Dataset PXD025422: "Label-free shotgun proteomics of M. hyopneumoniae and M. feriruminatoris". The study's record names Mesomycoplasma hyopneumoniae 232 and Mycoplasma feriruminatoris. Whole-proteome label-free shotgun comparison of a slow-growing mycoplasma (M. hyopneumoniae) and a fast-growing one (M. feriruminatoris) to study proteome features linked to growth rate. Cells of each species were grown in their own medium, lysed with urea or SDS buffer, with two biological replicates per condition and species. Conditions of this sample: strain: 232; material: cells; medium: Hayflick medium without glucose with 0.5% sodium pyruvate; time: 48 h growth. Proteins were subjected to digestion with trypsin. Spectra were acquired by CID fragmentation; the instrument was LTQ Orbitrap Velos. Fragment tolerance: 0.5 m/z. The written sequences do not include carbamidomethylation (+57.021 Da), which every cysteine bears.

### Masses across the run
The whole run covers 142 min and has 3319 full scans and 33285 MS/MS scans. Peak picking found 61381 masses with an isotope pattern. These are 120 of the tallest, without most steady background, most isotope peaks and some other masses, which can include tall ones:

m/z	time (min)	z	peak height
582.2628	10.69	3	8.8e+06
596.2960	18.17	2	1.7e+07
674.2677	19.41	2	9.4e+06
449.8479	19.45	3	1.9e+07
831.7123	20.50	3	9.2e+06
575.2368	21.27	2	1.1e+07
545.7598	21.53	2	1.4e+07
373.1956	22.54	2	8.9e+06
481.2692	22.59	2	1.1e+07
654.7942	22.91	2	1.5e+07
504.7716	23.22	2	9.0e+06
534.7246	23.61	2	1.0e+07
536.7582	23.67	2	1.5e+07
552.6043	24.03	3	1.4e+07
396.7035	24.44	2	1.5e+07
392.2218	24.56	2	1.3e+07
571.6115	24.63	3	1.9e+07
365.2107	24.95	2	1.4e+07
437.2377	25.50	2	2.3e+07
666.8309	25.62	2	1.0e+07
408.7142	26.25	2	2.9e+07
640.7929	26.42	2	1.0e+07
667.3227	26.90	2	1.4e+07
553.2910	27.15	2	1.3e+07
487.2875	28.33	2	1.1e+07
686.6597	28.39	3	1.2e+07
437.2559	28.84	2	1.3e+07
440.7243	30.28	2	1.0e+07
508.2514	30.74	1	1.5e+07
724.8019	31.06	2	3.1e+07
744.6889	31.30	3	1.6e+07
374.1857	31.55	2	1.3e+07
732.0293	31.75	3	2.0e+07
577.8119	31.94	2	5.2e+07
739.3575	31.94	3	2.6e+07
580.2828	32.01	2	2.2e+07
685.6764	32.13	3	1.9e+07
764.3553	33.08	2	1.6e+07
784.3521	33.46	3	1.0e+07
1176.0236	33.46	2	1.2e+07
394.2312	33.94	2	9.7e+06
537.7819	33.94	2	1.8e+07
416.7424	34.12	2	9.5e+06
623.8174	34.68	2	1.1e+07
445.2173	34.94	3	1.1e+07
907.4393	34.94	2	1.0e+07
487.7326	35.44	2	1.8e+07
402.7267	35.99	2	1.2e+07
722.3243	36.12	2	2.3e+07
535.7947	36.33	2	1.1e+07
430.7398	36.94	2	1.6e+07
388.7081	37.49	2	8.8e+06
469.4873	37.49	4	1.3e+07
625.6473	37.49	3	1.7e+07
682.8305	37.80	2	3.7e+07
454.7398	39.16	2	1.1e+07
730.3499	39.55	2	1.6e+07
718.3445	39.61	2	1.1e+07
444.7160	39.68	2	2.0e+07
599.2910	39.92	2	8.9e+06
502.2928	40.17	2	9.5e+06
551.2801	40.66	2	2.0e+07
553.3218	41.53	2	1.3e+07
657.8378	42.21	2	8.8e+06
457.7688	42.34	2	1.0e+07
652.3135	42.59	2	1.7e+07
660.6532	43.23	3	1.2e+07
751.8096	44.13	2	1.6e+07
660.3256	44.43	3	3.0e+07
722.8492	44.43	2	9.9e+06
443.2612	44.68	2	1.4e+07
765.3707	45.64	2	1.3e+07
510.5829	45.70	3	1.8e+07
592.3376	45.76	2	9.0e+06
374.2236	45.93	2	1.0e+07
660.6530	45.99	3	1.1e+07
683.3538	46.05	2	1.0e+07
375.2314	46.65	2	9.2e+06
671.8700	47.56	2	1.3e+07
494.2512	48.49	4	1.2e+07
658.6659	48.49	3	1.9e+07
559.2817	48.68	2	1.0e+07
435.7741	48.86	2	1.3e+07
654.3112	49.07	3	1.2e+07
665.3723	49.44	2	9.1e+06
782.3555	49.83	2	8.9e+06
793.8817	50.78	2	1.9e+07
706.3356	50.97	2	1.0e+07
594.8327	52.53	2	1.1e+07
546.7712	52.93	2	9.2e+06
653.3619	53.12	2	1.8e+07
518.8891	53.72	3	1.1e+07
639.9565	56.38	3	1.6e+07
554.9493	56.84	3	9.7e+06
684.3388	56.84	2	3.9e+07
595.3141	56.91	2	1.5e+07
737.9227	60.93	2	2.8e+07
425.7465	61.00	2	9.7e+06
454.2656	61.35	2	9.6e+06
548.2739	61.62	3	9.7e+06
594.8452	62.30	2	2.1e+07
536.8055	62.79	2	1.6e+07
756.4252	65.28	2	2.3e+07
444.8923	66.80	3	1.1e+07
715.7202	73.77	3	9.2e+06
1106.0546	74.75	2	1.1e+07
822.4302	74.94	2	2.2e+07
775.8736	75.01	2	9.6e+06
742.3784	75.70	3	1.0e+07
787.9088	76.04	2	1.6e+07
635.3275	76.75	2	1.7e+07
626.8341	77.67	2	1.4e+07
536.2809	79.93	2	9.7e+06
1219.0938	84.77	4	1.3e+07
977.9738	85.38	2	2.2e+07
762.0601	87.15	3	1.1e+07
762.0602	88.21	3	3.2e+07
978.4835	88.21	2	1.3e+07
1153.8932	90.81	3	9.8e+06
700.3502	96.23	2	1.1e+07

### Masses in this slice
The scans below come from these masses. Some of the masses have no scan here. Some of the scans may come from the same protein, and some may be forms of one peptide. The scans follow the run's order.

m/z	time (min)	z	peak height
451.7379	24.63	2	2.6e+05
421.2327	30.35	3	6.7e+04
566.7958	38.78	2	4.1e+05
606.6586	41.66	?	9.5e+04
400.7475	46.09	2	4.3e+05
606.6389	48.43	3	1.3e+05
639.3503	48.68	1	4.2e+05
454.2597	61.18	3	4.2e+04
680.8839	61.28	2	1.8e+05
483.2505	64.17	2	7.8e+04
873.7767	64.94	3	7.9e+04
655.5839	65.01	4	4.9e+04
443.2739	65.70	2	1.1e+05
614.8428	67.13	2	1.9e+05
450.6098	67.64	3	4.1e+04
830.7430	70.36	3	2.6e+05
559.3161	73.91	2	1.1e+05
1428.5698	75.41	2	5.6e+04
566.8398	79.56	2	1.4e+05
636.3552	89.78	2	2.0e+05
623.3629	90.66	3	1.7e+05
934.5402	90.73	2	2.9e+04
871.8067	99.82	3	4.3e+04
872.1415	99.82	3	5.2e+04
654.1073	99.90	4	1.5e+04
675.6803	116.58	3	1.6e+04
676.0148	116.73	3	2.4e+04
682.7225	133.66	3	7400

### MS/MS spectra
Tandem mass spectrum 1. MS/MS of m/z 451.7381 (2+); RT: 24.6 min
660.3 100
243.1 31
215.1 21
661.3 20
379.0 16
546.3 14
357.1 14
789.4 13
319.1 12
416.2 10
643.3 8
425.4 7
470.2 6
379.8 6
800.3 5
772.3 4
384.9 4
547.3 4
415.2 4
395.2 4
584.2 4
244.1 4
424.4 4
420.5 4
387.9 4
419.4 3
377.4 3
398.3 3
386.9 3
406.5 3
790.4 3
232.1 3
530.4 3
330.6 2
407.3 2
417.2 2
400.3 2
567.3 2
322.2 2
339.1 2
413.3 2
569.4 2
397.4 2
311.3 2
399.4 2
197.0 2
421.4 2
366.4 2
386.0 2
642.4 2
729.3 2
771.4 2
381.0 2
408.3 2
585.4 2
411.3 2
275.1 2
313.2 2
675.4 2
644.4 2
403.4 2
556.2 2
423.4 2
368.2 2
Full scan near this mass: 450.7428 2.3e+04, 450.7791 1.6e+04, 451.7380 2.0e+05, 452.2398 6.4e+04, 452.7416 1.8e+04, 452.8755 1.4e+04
Peak labels:
660.3	y6+
243.1	b2+
215.1	a2+ or y2-NH3+
661.3	y6+ M+1
546.3	y5+
357.1	b3+
789.4	y7+
319.1	y3+
416.2	y4-NH3+
470.2	b4+
772.3	y7-NH3+
547.3	y5+ M+1
415.2	y4-H2O+
395.2	y7++
790.4	y7+ M+1
232.1	y2+
330.6	y6++
417.2	y4-NH3+ M+1
567.3	b5-NH3+
339.1	b3-H2O+
Peptide: IENLNSGR (confidence 99%)
From: DNA topoisomerase (ATP-hydrolyzing) (gyrA, Q600B1, Mesomycoplasma hyopneumoniae)

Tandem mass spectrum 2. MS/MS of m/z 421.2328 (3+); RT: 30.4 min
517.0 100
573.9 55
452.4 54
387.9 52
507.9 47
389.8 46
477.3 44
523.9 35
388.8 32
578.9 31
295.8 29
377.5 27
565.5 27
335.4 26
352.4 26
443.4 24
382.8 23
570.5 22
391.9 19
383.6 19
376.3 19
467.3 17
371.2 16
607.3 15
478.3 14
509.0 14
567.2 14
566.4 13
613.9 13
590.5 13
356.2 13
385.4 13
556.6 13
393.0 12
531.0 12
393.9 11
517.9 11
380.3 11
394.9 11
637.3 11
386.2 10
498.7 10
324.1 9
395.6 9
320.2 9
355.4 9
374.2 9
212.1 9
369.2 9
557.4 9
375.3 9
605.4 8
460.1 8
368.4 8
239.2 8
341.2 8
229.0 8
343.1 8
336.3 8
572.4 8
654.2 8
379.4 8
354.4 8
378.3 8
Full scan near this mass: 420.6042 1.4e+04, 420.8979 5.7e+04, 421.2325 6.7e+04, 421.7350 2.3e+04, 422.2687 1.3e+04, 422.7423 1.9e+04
Peak labels:
517.0	y9++
573.9	y10++
452.4	y8++
387.9	y7++
477.3	y4+
295.8	y5++
352.4	y6++
443.4	b8++ or y8-H2O++
376.3	y3+
478.3	y4+ M+1
590.5	y5+
229.0	b2+
572.4	y5-H2O+
654.2	b6-NH3+
Peptide: NNEEAIITTKK at M+1 (confidence 99%)
From: DNA topoisomerase (ATP-hydrolyzing) (gyrA, Q600B1, Mesomycoplasma hyopneumoniae)

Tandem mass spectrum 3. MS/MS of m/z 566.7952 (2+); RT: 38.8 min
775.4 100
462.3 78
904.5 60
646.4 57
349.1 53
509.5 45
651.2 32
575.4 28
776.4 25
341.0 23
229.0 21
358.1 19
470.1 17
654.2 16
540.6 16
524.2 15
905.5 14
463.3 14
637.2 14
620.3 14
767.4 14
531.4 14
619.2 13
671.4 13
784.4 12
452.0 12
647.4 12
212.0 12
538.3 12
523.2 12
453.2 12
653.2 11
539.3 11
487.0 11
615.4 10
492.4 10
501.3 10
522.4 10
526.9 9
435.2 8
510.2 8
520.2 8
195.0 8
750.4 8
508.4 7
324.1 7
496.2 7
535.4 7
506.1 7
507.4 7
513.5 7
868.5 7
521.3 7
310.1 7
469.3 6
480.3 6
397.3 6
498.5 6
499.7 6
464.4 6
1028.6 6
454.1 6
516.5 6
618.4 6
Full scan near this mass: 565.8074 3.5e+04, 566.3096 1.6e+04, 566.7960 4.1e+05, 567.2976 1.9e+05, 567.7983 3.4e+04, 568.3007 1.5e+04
Peak labels:
775.4	y7+
462.3	y4+
904.5	y8+
646.4	y6+
349.1	y3+
575.4	y5+
776.4	y7+ M+1
341.0	b3-NH3+
229.0	b2+
358.1	b3+
470.1	b4-NH3+
654.2	b6-NH3+
905.5	y8+ M+1
463.3	y4+ M+1
767.4	b7-NH3+
671.4	b6+
784.4	b7+
647.4	y6+ M+1
212.0	b2-NH3+
653.2	b6-H2O+
487.0	b4+
868.5	b8-NH3+
Peptide: NNEEAIITTK (confidence 99%)
From: DNA topoisomerase (ATP-hydrolyzing) (gyrA, Q600B1, Mesomycoplasma hyopneumoniae)

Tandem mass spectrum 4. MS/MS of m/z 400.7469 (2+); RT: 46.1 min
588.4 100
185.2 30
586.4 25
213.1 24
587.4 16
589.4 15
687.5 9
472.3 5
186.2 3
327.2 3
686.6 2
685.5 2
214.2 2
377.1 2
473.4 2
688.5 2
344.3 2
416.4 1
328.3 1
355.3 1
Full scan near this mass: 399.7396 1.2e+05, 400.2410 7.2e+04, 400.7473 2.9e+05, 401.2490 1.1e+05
Peak labels:
588.4	y6+
185.2	a2+
213.1	b2+
589.4	y6+ M+1
687.5	y7+
688.5	y7+ M+1
Peptide: IVGDVLGK (confidence 90%)
From: DNA topoisomerase (ATP-hydrolyzing) (gyrA, Q600B1, Mesomycoplasma hyopneumoniae)

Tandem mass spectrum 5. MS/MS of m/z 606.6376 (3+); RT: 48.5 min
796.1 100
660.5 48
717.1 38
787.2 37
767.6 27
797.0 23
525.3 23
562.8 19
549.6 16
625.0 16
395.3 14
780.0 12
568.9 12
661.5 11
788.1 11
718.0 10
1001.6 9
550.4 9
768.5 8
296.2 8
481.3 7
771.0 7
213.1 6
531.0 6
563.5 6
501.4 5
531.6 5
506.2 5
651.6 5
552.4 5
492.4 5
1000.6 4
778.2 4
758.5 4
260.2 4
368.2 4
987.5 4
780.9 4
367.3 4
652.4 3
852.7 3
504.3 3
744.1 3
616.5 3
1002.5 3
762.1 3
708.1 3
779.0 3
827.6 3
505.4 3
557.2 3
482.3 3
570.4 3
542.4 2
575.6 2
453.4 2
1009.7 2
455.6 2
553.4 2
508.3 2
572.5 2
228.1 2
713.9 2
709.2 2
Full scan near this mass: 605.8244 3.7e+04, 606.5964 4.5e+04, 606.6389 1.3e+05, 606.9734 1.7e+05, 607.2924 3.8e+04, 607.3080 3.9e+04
Peak labels:
796.1	y14++
660.5	y11++
717.1	y12++
787.2	y14-H2O++
767.6	y13++
625.0	y10++
780.0	b15++
568.9	y15+++
481.3	b6-H2O+
260.2	y2+
368.2	b5-H2O+
852.7	y15++
504.3	y4+
482.3	b6-H2O+ M+1
570.4	b7+
228.1	b3+
Peptide: GGIGTLASNHYKDDELK (confidence 99%)
From: DNA topoisomerase (ATP-hydrolyzing) (gyrA, Q600B1, Mesomycoplasma hyopneumoniae)

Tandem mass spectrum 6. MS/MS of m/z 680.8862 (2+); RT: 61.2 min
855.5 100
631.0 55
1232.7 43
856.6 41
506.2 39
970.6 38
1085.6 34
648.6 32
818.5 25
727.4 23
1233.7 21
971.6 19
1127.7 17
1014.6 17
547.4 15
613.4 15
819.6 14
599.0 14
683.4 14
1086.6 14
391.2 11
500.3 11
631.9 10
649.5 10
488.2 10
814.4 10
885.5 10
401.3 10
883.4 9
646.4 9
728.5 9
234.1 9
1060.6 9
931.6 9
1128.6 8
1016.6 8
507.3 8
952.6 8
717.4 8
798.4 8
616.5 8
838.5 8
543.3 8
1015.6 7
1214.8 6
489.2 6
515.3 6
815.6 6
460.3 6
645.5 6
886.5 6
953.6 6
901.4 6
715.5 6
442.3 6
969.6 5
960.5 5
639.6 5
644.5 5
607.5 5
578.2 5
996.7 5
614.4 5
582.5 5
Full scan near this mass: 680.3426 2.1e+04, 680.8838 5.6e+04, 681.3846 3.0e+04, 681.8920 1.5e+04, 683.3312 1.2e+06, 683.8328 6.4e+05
Peak labels:
1232.7	y12+
818.5	y8+
1233.7	y12+ M+1
1127.7	b11+
1014.6	b10+
547.4	y5+
819.6	y8+ M+1
814.4	b8+
883.4	b9-H2O+
646.4	y6+
234.1	y2+
1060.6	y10+
931.6	y9+
1128.6	b11+ M+1
717.4	y7+
543.3	b5+
1015.6	b10+ M+1
515.3	a5+
815.6	b8+ M+1
460.3	y4+
901.4	b9+
715.5	b7+
442.3	y4-H2O+
644.5	b6+
996.7	b10-H2O+
Peptide: KGDEITAVSLISK (confidence 99%)
From: DNA topoisomerase (ATP-hydrolyzing) (gyrA, Q600B1, Mesomycoplasma hyopneumoniae)

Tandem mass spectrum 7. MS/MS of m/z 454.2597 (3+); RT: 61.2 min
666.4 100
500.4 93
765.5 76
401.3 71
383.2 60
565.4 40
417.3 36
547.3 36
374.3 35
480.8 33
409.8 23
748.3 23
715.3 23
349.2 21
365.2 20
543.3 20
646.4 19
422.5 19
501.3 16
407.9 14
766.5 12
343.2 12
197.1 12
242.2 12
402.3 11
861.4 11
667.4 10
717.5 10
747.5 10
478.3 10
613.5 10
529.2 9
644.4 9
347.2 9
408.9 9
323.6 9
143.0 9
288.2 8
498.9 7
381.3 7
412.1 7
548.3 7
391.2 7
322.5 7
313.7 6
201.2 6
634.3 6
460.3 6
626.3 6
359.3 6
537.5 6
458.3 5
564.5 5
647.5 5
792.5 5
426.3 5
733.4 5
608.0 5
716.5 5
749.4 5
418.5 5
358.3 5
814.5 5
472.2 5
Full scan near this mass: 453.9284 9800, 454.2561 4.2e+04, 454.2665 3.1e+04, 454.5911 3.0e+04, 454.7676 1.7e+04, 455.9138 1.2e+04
Same neutral mass as scan 6, at another charge and at about the same time. Recurring here: scan 6's b5+, b6+, b7+, b8+, y4+, y5+, y6+ and y7+.
Peak labels:
547.3	y5+
409.8	y8++
715.3	b7+
349.2	b7-H2O++
543.3	b5+
646.4	y6+
407.9	b8++
717.5	y7+
529.2	y5-H2O+
644.4	b6+
347.2	y3+
323.6	y6++
412.1	b4-H2O+
548.3	y5+ M+1
460.3	y4+
626.3	b6-H2O+
359.3	y7++
564.5	b11++
647.5	y6+ M+1
716.5	b7+ M+1
358.3	b7++
814.5	b8+
Peptide: KGDEITAVSLISK (confidence 99%)
From: DNA topoisomerase (ATP-hydrolyzing) (gyrA, Q600B1, Mesomycoplasma hyopneumoniae)

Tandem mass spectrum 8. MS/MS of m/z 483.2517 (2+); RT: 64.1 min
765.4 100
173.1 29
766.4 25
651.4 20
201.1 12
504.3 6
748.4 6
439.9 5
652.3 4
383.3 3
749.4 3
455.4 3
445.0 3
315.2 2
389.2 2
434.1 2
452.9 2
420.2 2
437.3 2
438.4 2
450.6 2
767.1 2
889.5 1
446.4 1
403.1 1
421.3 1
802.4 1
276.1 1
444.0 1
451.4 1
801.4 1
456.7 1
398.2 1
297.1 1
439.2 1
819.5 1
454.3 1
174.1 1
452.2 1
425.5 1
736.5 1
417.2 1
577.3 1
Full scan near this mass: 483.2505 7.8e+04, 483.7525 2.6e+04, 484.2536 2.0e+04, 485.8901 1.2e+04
Peak labels:
765.4	y6+
173.1	a2+
766.4	y6+ M+1
651.4	y5+
201.1	b2+
504.3	y4+
748.4	y6-NH3+
439.9	y7++
652.3	y5+ M+1
383.3	y6++
749.4	y6-NH3+ M+1
315.2	b3+
389.2	y3+
Peptide: SLNFDLEK (confidence 99%)
From: DNA topoisomerase (ATP-hydrolyzing) (gyrA, Q600B1, Mesomycoplasma hyopneumoniae)

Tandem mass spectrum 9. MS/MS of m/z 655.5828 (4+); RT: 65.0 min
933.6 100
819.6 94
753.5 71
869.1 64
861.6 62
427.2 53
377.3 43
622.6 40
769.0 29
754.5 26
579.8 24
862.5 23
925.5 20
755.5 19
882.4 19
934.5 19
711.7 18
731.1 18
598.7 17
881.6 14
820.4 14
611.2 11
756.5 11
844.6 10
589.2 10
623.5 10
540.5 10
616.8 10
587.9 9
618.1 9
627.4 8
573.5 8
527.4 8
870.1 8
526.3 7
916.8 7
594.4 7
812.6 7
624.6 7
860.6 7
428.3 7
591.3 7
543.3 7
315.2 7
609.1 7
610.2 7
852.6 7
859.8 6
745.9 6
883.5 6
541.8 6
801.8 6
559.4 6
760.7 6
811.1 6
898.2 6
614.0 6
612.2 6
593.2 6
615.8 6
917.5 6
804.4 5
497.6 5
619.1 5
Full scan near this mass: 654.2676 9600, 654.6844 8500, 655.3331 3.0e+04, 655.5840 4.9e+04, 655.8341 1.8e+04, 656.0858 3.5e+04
Peak labels:
933.6	b16++
819.6	b14++
753.5	y7+
869.1	b15++
861.6	b7+
377.3	y7++
622.6	b16+++
769.0	b20+++
754.5	y7+ M+1
862.5	b7+ M+1
882.4	y8+
711.7	b12++
844.6	b7-NH3+
527.4	y5+
315.2	y3+
883.5	y8+ M+1
Peptide: KNTVDFRPNYDASEVEPEVLPAK at M+1 (confidence 75%); else KN[Deamidated]TVDFRPNYDASEVEPEVLPAK (confidence 10%)
From: DNA topoisomerase (ATP-hydrolyzing) (gyrA, Q600B1, Mesomycoplasma hyopneumoniae)

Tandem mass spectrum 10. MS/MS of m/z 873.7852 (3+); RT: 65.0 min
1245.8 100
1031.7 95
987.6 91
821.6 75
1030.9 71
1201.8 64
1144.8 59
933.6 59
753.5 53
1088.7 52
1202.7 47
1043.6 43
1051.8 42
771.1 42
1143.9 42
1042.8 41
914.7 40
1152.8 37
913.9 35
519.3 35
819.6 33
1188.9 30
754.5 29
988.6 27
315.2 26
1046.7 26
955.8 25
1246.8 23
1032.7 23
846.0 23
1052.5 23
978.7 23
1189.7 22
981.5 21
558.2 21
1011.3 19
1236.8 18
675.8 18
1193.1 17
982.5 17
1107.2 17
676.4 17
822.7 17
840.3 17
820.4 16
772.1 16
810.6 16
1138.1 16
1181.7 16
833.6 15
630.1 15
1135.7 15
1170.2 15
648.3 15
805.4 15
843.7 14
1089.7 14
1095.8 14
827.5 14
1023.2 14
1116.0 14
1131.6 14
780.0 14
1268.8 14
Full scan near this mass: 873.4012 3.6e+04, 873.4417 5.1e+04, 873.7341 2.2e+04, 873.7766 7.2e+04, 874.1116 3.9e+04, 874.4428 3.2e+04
Peak labels:
1245.8	y22++
1030.9	y18++
933.6	b16++
753.5	y7+
1088.7	y19++
1152.8	b20++
819.6	b14++
1188.9	y21++
754.5	y7+ M+1
315.2	y3+
1046.7	b18++
981.5	y9+
558.2	b5+
1236.8	b22++ or y22-H2O++
675.8	b11++
810.6	b14-H2O++
1138.1	y20++
1268.8	y12+
Peptide: KNTVDFRPNYDASEVEPEVLPAK at M+1 (confidence 90%)
From: DNA topoisomerase (ATP-hydrolyzing) (gyrA, Q600B1, Mesomycoplasma hyopneumoniae)

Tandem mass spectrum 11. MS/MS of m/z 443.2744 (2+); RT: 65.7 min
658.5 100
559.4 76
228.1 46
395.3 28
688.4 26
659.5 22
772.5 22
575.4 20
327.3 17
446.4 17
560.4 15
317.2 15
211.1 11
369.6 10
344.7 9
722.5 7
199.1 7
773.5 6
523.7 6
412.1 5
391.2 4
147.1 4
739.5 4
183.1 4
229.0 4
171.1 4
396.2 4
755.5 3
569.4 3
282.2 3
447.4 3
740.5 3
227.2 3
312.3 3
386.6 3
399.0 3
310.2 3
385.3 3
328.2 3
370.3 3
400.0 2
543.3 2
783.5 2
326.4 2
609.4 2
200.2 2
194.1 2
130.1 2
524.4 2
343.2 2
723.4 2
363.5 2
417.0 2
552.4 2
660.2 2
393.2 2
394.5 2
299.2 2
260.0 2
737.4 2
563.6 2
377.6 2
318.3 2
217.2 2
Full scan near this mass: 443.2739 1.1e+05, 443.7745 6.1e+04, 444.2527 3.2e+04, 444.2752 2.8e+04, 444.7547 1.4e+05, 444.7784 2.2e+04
Peak labels:
658.5	y6+
559.4	y5+
228.1	b2+
659.5	y6+ M+1
772.5	y7+
327.3	b3+
446.4	y4+
560.4	y5+ M+1
317.2	y3+
211.1	b2-NH3+
722.5	b7-NH3+
773.5	y7+ M+1
147.1	y1+
739.5	b7+
755.5	y7-NH3+
569.4	b5+
447.4	y4+ M+1
310.2	b3-NH3+
609.4	b6-NH3+
130.1	y1-NH3+
723.4	b7-NH3+ M+1
Peptide: LNVLEGIK (confidence 99%)
From: DNA topoisomerase (ATP-hydrolyzing) (gyrA, Q600B1, Mesomycoplasma hyopneumoniae)

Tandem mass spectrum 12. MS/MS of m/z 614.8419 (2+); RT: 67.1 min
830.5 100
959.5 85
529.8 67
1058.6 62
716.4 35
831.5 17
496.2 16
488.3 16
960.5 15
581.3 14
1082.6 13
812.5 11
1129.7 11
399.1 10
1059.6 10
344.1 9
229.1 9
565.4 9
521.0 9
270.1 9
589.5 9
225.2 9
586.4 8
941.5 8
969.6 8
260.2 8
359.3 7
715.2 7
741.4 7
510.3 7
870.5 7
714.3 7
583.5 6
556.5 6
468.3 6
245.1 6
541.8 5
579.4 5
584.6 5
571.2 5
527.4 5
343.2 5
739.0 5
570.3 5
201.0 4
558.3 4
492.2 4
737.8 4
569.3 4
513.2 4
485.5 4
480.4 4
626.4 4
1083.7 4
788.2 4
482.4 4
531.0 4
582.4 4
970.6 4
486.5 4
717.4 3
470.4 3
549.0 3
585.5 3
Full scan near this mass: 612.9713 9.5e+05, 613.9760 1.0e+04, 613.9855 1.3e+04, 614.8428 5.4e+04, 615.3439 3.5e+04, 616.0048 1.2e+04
Peak labels:
830.5	y7+
959.5	y8+
529.8	y9++
1058.6	y9+
716.4	y6+
831.5	y7+ M+1
496.2	b5-NH3+
488.3	y4+
960.5	y8+ M+1
1082.6	b10+
812.5	y7-H2O+
1129.7	y10+
1059.6	y9+ M+1
565.4	y10++
521.0	y9-H2O++
270.1	b3+
586.4	y5-NH3+
941.5	y8-H2O+ or a9+
969.6	b9+
260.2	y2+
359.3	y3+
741.4	b7+
870.5	b8+
513.2	b5+
480.4	y8++
626.4	b6+
1083.7	b10+ M+1
970.6	b9+ M+1
717.4	y6+ M+1
470.4	y4-H2O+
Peptide: VAVENIDEVIK (confidence 99%)
From: DNA topoisomerase (ATP-hydrolyzing) (gyrA, Q600B1, Mesomycoplasma hyopneumoniae)

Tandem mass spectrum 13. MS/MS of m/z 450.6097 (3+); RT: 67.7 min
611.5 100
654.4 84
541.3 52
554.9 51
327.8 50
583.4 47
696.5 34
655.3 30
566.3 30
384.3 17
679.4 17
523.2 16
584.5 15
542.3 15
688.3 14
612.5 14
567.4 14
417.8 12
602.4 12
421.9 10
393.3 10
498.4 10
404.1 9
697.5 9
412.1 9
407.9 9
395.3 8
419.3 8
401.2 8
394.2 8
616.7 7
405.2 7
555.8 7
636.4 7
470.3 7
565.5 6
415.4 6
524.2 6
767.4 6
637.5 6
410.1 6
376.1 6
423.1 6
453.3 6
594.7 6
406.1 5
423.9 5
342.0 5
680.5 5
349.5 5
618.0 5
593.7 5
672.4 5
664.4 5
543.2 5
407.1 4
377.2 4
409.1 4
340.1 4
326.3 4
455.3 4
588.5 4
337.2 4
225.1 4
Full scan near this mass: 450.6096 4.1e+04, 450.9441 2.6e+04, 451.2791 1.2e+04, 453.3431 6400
Peak labels:
611.5	y10++
654.4	y5+
541.3	y4+
554.9	y9++
327.8	y5++
583.4	b5+
696.5	b6+
655.3	y5+ M+1
566.3	b5-NH3+
384.3	y6++
679.4	b6-NH3+
523.2	y4-H2O+
584.5	b5+ M+1
542.3	y4+ M+1
567.4	b5-NH3+ M+1
602.4	b10++ or y10-H2O++
498.4	y8++
697.5	b6+ M+1
412.1	y3+
407.9	y10+++
470.3	b4+
767.4	y6+
680.5	b6-NH3+ M+1
225.1	b2-NH3+
Peptide: KLIDLIIEQHK (confidence 99%)
From: DNA topoisomerase (ATP-hydrolyzing) (gyrA, Q600B1, Mesomycoplasma hyopneumoniae)

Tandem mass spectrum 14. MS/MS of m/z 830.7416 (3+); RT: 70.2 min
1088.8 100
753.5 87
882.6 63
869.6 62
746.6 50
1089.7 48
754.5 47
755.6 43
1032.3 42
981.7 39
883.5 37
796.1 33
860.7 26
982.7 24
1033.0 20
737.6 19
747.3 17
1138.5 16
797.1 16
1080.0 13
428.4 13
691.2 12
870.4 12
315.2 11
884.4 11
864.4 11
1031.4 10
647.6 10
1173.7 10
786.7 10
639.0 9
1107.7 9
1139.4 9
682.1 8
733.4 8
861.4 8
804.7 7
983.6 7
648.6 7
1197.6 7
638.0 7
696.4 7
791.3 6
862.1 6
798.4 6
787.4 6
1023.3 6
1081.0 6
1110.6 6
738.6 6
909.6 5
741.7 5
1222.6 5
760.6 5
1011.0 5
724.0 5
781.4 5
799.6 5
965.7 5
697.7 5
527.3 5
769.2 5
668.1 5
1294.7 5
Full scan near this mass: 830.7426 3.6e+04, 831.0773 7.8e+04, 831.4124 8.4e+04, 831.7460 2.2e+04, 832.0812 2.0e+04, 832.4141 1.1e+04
Peak labels:
1088.8	y19++ or b19++
753.5	y7+
882.6	y8+
869.6	b15++
746.6	b13-H2O++
754.5	y7+ M+1
1032.3	b18++
981.7	y9+
883.5	y8+ M+1
796.1	b14-H2O++
860.7	b15-H2O++
1138.5	y20++
428.4	y4+
691.2	b12++
315.2	b3+ or y3+
1031.4	y18++
647.6	b11++
639.0	y17+++ or b11-NH3++
733.4	b6+
1197.6	y11+
1110.6	y10+
1222.6	b10+
527.3	y5+
Peptide: NTVDFRPNYDASEVEPEVLPAK (confidence 99%)
From: DNA topoisomerase (ATP-hydrolyzing) (gyrA, Q600B1, Mesomycoplasma hyopneumoniae)

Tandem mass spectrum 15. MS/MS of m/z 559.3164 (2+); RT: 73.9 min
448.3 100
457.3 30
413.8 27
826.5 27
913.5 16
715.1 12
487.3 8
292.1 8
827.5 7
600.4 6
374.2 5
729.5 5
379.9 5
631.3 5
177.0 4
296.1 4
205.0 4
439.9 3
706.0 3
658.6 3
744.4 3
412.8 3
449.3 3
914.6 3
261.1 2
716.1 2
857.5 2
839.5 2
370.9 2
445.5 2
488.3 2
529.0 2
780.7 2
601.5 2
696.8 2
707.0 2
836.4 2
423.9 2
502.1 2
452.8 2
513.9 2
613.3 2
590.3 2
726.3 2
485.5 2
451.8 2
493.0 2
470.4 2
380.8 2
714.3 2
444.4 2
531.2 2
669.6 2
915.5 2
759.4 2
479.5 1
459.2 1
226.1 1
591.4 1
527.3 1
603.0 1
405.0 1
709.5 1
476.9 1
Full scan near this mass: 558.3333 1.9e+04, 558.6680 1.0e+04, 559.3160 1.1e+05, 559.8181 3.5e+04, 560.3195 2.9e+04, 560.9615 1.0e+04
Peak labels:
448.3	y8-H2O++
457.3	y8++
413.8	y7++
826.5	y7+
913.5	y8+
487.3	y4+
292.1	b3+
827.5	y7+ M+1
600.4	y5+
374.2	y3+
729.5	y6+
631.3	b6+
177.0	a2+
205.0	b2+
744.4	b7+
914.6	y8+ M+1
261.1	y2+
857.5	b8+
839.5	b8-H2O+
488.3	y4+ M+1
601.5	y5+ M+1
Peptide: GFSPEIILNK (confidence 99%)
From: DNA topoisomerase (ATP-hydrolyzing) (gyrA, Q600B1, Mesomycoplasma hyopneumoniae)

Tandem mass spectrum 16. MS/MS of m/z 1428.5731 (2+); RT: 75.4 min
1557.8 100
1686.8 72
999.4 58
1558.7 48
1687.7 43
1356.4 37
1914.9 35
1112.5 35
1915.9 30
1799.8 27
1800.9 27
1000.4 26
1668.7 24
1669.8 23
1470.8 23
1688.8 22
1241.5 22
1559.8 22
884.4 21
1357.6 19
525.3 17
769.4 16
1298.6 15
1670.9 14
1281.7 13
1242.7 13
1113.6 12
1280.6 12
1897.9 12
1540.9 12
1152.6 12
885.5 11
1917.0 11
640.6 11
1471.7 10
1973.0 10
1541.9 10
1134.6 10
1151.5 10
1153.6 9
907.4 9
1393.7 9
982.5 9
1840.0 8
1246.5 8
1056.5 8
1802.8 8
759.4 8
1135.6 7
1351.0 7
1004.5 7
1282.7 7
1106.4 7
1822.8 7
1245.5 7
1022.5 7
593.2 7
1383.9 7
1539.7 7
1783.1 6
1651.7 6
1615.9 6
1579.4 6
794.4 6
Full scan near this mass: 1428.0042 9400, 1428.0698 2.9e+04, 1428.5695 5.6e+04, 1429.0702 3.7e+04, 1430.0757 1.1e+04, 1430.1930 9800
Peak labels:
1557.8	y13+
1686.8	y14+
999.4	y8+
1558.7	y13+ M+1
1687.7	y14+ M+1
1356.4	y11+
1914.9	y16+
1112.5	y9+
1915.9	y16+ M+1
1799.8	y15+
1800.9	y15+ M+1
1000.4	y8+ M+1
1668.7	y14-H2O+
1669.8	y14-H2O+ M+1
1470.8	y12+
1241.5	y10+
884.4	y7+
1357.6	y11+ M+1
525.3	y4+
769.4	y6+
1298.6	b11+
1242.7	y10+ M+1
1113.6	y9+ M+1
1280.6	b11-H2O+
1897.9	y16-NH3+
1152.6	b10-NH3+
885.5	y7+ M+1
1471.7	y12+ M+1
1151.5	b10-H2O+
1153.6	b10-NH3+ M+1
982.5	y8-NH3+
1056.5	b9+
1022.5	y17-H2O++
1539.7	y13-H2O+
794.4	b7+
Peptide: SNFDNSEFDIESNDEIDDEDTNYK at M+1 (confidence 95%)
From: DNA topoisomerase (ATP-hydrolyzing) (gyrA, Q600B1, Mesomycoplasma hyopneumoniae)

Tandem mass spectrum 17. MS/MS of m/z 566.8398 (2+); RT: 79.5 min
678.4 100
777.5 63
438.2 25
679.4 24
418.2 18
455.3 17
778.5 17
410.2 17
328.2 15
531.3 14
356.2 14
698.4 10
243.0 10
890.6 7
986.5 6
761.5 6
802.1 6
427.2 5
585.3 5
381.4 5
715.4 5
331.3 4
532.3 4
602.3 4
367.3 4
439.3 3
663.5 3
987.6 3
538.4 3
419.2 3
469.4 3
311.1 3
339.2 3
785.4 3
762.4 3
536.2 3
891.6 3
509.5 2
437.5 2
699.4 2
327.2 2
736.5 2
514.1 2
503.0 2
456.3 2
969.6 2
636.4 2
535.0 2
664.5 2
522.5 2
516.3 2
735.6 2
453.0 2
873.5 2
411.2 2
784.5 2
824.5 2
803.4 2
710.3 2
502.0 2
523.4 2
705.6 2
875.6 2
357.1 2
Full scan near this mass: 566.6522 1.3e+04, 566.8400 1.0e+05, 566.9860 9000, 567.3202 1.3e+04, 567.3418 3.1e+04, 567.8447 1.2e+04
Peak labels:
678.4	y6+
777.5	y7+
438.2	b5-NH3+
679.4	y6+ M+1
418.2	y4+
455.3	b5+
778.5	y7+ M+1
328.2	a4+
531.3	y5+
356.2	b4+
698.4	b7-NH3+
243.0	b3+
890.6	y8+
986.5	b10+
427.2	a5+
585.3	b6-NH3+
715.4	b7+
331.3	y3+
532.3	y5+ M+1
602.3	b6+
439.3	b5-NH3+ M+1
419.2	y4+ M+1
339.2	b4-NH3+
785.4	b8-NH3+
891.6	y8+ M+1
699.4	b7-NH3+ M+1
456.3	b5+ M+1
969.6	b10-NH3+
784.5	b8-H2O+
357.1	b4+ M+1
Peptide: AGNLVFISAIK (confidence 99%)
From: DNA topoisomerase (ATP-hydrolyzing) (gyrA, Q600B1, Mesomycoplasma hyopneumoniae)

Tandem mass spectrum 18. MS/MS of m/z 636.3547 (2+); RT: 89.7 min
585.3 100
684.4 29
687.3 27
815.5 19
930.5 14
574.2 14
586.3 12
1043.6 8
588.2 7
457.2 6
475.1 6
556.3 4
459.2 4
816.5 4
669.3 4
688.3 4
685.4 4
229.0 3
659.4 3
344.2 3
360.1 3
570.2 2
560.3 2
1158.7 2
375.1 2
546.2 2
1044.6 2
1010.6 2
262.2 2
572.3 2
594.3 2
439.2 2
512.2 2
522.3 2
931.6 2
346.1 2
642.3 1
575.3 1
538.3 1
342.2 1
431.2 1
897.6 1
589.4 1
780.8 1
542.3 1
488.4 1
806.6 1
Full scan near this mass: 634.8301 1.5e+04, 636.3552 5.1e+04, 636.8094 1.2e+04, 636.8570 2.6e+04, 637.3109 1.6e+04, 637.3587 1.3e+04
Peak labels:
585.3	y5+
684.4	y6+
687.3	b6+
815.5	y7+
930.5	y8+
586.3	y5+ M+1
1043.6	y9+
588.2	b5+
457.2	b4+
816.5	y7+ M+1
669.3	b6-H2O+
688.3	b6+ M+1
685.4	y6+ M+1
229.0	b2+
659.4	a6+
570.2	b5-H2O+
560.3	a5+
1158.7	y10+
375.1	y3+
1044.6	y9+ M+1
262.2	y2+
931.6	y8+ M+1
589.4	b5+ M+1
Peptide: IDLDMVPIISR (confidence 99%)
From: DNA topoisomerase (ATP-hydrolyzing) (gyrA, Q600B1, Mesomycoplasma hyopneumoniae)

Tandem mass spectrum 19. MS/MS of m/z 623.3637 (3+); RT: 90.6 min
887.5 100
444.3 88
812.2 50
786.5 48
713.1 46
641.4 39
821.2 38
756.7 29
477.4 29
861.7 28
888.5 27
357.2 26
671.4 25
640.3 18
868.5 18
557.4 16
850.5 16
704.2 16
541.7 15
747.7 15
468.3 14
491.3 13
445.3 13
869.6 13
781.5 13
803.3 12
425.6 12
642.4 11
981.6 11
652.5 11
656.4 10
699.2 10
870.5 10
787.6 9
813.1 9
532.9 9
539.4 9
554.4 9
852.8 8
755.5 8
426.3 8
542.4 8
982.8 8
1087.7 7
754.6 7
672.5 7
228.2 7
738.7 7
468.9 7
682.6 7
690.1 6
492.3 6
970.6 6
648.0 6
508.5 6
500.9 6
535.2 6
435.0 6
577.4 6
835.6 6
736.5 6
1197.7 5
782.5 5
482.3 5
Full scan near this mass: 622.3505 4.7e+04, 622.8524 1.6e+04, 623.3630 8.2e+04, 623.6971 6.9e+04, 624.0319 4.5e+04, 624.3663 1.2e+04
Peak labels:
887.5	y8+
444.3	y4+
812.2	y15-H2O++
786.5	y7+
713.1	b13++
821.2	y15++
756.7	b14++
861.7	b16++
888.5	y8+ M+1
357.2	y3+
671.4	y6+
868.5	b8+
557.4	y5+
850.5	b8-H2O+
491.3	b9++
445.3	y4+ M+1
781.5	b7+
981.6	b9+
652.5	b6+
656.4	b12++ or y12-H2O++
787.6	y7+ M+1
532.9	b10-H2O++
539.4	b5+
982.8	b9+ M+1
1087.7	y10+
672.5	y6+ M+1
228.2	b2+
500.9	y9++
435.0	b8++
1197.7	b11+
782.5	b7+ M+1
Peptide: VKPTILESITDNISPIK (confidence 99%)
From: DNA topoisomerase (ATP-hydrolyzing) (gyrA, Q600B1, Mesomycoplasma hyopneumoniae)

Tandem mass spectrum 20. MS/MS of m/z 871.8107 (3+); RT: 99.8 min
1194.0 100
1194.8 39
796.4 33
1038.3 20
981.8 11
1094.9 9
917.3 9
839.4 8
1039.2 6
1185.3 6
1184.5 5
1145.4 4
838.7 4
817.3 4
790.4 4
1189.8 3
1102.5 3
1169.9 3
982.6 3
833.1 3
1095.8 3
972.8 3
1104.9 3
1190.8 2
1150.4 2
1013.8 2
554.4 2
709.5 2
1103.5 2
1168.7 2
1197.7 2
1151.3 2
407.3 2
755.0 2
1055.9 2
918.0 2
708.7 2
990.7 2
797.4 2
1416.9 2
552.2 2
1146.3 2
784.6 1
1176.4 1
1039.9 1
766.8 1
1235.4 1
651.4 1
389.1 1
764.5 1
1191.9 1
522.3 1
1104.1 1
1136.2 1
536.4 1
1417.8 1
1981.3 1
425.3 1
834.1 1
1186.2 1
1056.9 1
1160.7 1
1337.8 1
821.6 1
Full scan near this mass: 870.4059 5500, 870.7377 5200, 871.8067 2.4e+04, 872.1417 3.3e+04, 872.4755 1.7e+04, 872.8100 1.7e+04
Against scan 19, this peptide measures about 745.34 Da heavier. Shifted by that mass, divided by the ion's charge: scan 19's y3+ to 1102.5 (y9+ here), y4+ to 1189.8 (y10+ here), y6+ to 1416.9 (y12+ here), y15++ to 1194.0 (y21++ here).
Peak labels:
1194.0	y21++
796.4	y21+++
1038.3	y18++
981.8	b9+ or y17++
1094.9	y19++
917.3	y16++
1145.4	y20++
817.3	y14++
1189.8	y10+
1102.5	y9+
972.8	y17-H2O++
1190.8	y10+ M+1
1103.5	y9+ M+1
1416.9	y12+
1417.8	y12+ M+1
Peptide: VKPTILESITDNISPIKIEDEMK (confidence 99%)
From: DNA topoisomerase (ATP-hydrolyzing) (gyrA, Q600B1, Mesomycoplasma hyopneumoniae)

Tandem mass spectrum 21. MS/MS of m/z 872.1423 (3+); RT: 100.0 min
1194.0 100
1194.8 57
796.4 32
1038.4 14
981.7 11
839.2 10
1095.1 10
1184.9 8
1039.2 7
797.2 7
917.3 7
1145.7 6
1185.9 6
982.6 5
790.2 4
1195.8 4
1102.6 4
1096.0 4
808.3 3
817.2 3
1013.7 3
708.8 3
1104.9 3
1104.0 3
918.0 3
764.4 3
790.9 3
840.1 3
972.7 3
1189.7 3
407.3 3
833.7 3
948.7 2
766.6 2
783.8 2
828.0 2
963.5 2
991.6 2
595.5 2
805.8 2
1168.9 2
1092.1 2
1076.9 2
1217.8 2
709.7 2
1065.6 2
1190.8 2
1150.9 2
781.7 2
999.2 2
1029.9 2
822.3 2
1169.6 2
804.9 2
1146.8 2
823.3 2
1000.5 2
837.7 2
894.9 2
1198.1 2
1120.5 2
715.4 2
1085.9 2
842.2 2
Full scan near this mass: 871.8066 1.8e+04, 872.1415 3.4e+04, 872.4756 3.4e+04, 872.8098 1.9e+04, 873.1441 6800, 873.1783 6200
Peak labels:
1194.0	y21++
796.4	y21+++ or b15-H2O++
1038.4	b19-H2O++ or y18++
981.7	b9+
839.2	y22+++
1095.1	y19++
1145.7	y20++
1102.6	y9+
1189.7	y10+
407.3	y3+
1190.8	y10+ M+1
Peptide: VKPTILESITDN[Deamidated]ISPIKIEDEMK (confidence 45%); else VKPTILESITDNISPIKIEDEMK at M+1 (confidence 40%)
From: DNA topoisomerase (ATP-hydrolyzing) (gyrA, Q600B1, Mesomycoplasma hyopneumoniae)

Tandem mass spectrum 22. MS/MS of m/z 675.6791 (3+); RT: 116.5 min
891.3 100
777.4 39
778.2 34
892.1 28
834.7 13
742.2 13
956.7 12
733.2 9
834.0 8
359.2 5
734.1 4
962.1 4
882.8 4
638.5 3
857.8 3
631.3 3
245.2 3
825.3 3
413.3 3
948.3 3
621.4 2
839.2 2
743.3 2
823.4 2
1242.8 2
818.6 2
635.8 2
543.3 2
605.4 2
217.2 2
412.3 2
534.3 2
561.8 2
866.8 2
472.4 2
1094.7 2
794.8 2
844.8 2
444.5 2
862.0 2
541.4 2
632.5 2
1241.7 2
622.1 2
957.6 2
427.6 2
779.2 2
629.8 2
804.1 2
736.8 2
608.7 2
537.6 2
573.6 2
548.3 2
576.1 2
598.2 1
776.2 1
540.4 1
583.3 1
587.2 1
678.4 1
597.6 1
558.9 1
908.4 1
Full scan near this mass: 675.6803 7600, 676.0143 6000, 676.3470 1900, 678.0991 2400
Peak labels:
891.3	y14++
777.4	y12++
742.2	y11++
956.7	y15++
733.2	y11-H2O++ or y11-NH3++
834.0	y13++
359.2	b3+
245.2	b2+
621.4	y9++
543.3	b5+
217.2	a2+
412.3	y3+
Peptide: LMNLAQIFNYYLEHQK (confidence 99%)
From: DNA topoisomerase (ATP-hydrolyzing) (gyrA, Q600B1, Mesomycoplasma hyopneumoniae)

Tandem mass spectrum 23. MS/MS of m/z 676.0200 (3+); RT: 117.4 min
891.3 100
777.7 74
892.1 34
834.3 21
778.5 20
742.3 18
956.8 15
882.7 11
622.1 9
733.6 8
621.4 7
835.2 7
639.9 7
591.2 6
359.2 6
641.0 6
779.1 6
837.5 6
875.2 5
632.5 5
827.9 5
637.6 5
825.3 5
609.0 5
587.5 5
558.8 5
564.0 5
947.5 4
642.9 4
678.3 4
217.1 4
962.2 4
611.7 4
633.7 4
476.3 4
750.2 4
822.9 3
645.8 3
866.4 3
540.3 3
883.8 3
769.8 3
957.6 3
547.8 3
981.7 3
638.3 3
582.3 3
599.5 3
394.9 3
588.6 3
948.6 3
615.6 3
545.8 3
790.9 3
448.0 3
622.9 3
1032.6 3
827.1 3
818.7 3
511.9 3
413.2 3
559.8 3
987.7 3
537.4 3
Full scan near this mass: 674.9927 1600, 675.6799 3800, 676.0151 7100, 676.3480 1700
Compared with scan 22, the neutral mass is about 1.02 Da heavier. The peaks in common include scan 22's b3+, y11++, y12++, y13++, y14++ and y15++.
Peak labels:
891.3	y14++
777.7	y12++
834.3	y13++
742.3	y11++
956.8	y15++
882.7	y14-H2O++ or y14-NH3++
622.1	y9++
733.6	y11-H2O++
359.2	b3+
217.1	a2+
413.2	y3+
Peptide: LMNLAQIFNYYLEHQ[Deamidated]K (confidence 70%); else LMNLAQIFNYYLEHQK at M+1 (confidence 15%)
From: DNA topoisomerase (ATP-hydrolyzing) (gyrA, Q600B1, Mesomycoplasma hyopneumoniae)

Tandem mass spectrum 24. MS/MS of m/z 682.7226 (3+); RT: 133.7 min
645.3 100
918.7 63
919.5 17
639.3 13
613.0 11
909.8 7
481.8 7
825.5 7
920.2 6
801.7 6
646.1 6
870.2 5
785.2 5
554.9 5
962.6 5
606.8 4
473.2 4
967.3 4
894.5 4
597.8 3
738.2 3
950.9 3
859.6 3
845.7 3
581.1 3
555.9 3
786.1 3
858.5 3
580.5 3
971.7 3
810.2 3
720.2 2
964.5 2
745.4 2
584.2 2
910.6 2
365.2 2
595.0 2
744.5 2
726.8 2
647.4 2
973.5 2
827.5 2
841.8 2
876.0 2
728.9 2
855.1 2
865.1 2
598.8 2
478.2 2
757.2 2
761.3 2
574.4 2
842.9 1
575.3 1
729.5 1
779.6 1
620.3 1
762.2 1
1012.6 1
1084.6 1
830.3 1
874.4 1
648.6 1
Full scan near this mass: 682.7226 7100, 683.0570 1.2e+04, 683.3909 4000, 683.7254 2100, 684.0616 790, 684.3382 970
Peak labels:
645.3	y17+++
918.7	y16++
639.3	y17-H2O+++
613.0	y16+++
825.5	y7+
870.2	y15++
962.6	y8+
858.5	b8+
971.7	b9+
595.0	y10++
744.5	y13++
Peptide: IPPHNLGEIIHSFIIFAK (confidence 99%)
From: DNA topoisomerase (ATP-hydrolyzing) (gyrA, Q600B1, Mesomycoplasma hyopneumoniae)

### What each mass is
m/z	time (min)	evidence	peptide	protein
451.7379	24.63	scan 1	IENLNSGR	gyrA
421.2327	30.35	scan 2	NNEEAIITTKK at M+1	gyrA
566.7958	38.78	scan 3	NNEEAIITTK	gyrA
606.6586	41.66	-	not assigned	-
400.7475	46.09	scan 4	IVGDVLGK	gyrA
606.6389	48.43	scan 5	GGIGTLASNHYKDDELK	gyrA
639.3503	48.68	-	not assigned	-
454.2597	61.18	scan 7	KGDEITAVSLISK	gyrA
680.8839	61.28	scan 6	KGDEITAVSLISK	gyrA
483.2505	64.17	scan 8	SLNFDLEK	gyrA
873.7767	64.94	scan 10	KNTVDFRPNYDASEVEPEVLPAK at M+1	gyrA
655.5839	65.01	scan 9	KNTVDFRPNYDASEVEPEVLPAK at M+1 (uncertain)	gyrA
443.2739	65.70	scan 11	LNVLEGIK	gyrA
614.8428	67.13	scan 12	VAVENIDEVIK	gyrA
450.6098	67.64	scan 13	KLIDLIIEQHK	gyrA
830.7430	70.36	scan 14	NTVDFRPNYDASEVEPEVLPAK	gyrA
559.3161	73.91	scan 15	GFSPEIILNK	gyrA
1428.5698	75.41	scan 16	SNFDNSEFDIESNDEIDDEDTNYK at M+1	gyrA
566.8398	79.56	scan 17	AGNLVFISAIK	gyrA
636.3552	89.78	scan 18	IDLDMVPIISR	gyrA
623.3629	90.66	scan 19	VKPTILESITDNISPIK	gyrA
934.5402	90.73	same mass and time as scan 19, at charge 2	VKPTILESITDNISPIK	gyrA
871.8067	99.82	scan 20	VKPTILESITDNISPIKIEDEMK	gyrA
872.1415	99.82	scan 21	VKPTILESITDN[Deamidated]ISPIKIEDEMK (uncertain)	gyrA
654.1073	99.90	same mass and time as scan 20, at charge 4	VKPTILESITDNISPIKIEDEMK	gyrA
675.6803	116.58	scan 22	LMNLAQIFNYYLEHQK	gyrA
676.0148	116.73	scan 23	LMNLAQIFNYYLEHQ[Deamidated]K (uncertain)	gyrA
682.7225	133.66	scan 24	IPPHNLGEIIHSFIIFAK	gyrA

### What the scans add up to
- Scans 1, 2, 3, 4, 5, 6, 7, 8, 9, 10, 11, 12, 13, 14, 15, 16, 17, 18, 19, 20, 21, 22, 23 and 24: 20 peptides of DNA topoisomerase (ATP-hydrolyzing) (gyrA, Q600B1, Mesomycoplasma hyopneumoniae). These scans cover residues 10-56, 107-114, 178-200, 220-237, 286-293, 347-356, 381-396, 402-409, 414-432, 500-510, 566-582, 784-805, 811-821 and 833-845 of its 853 residues.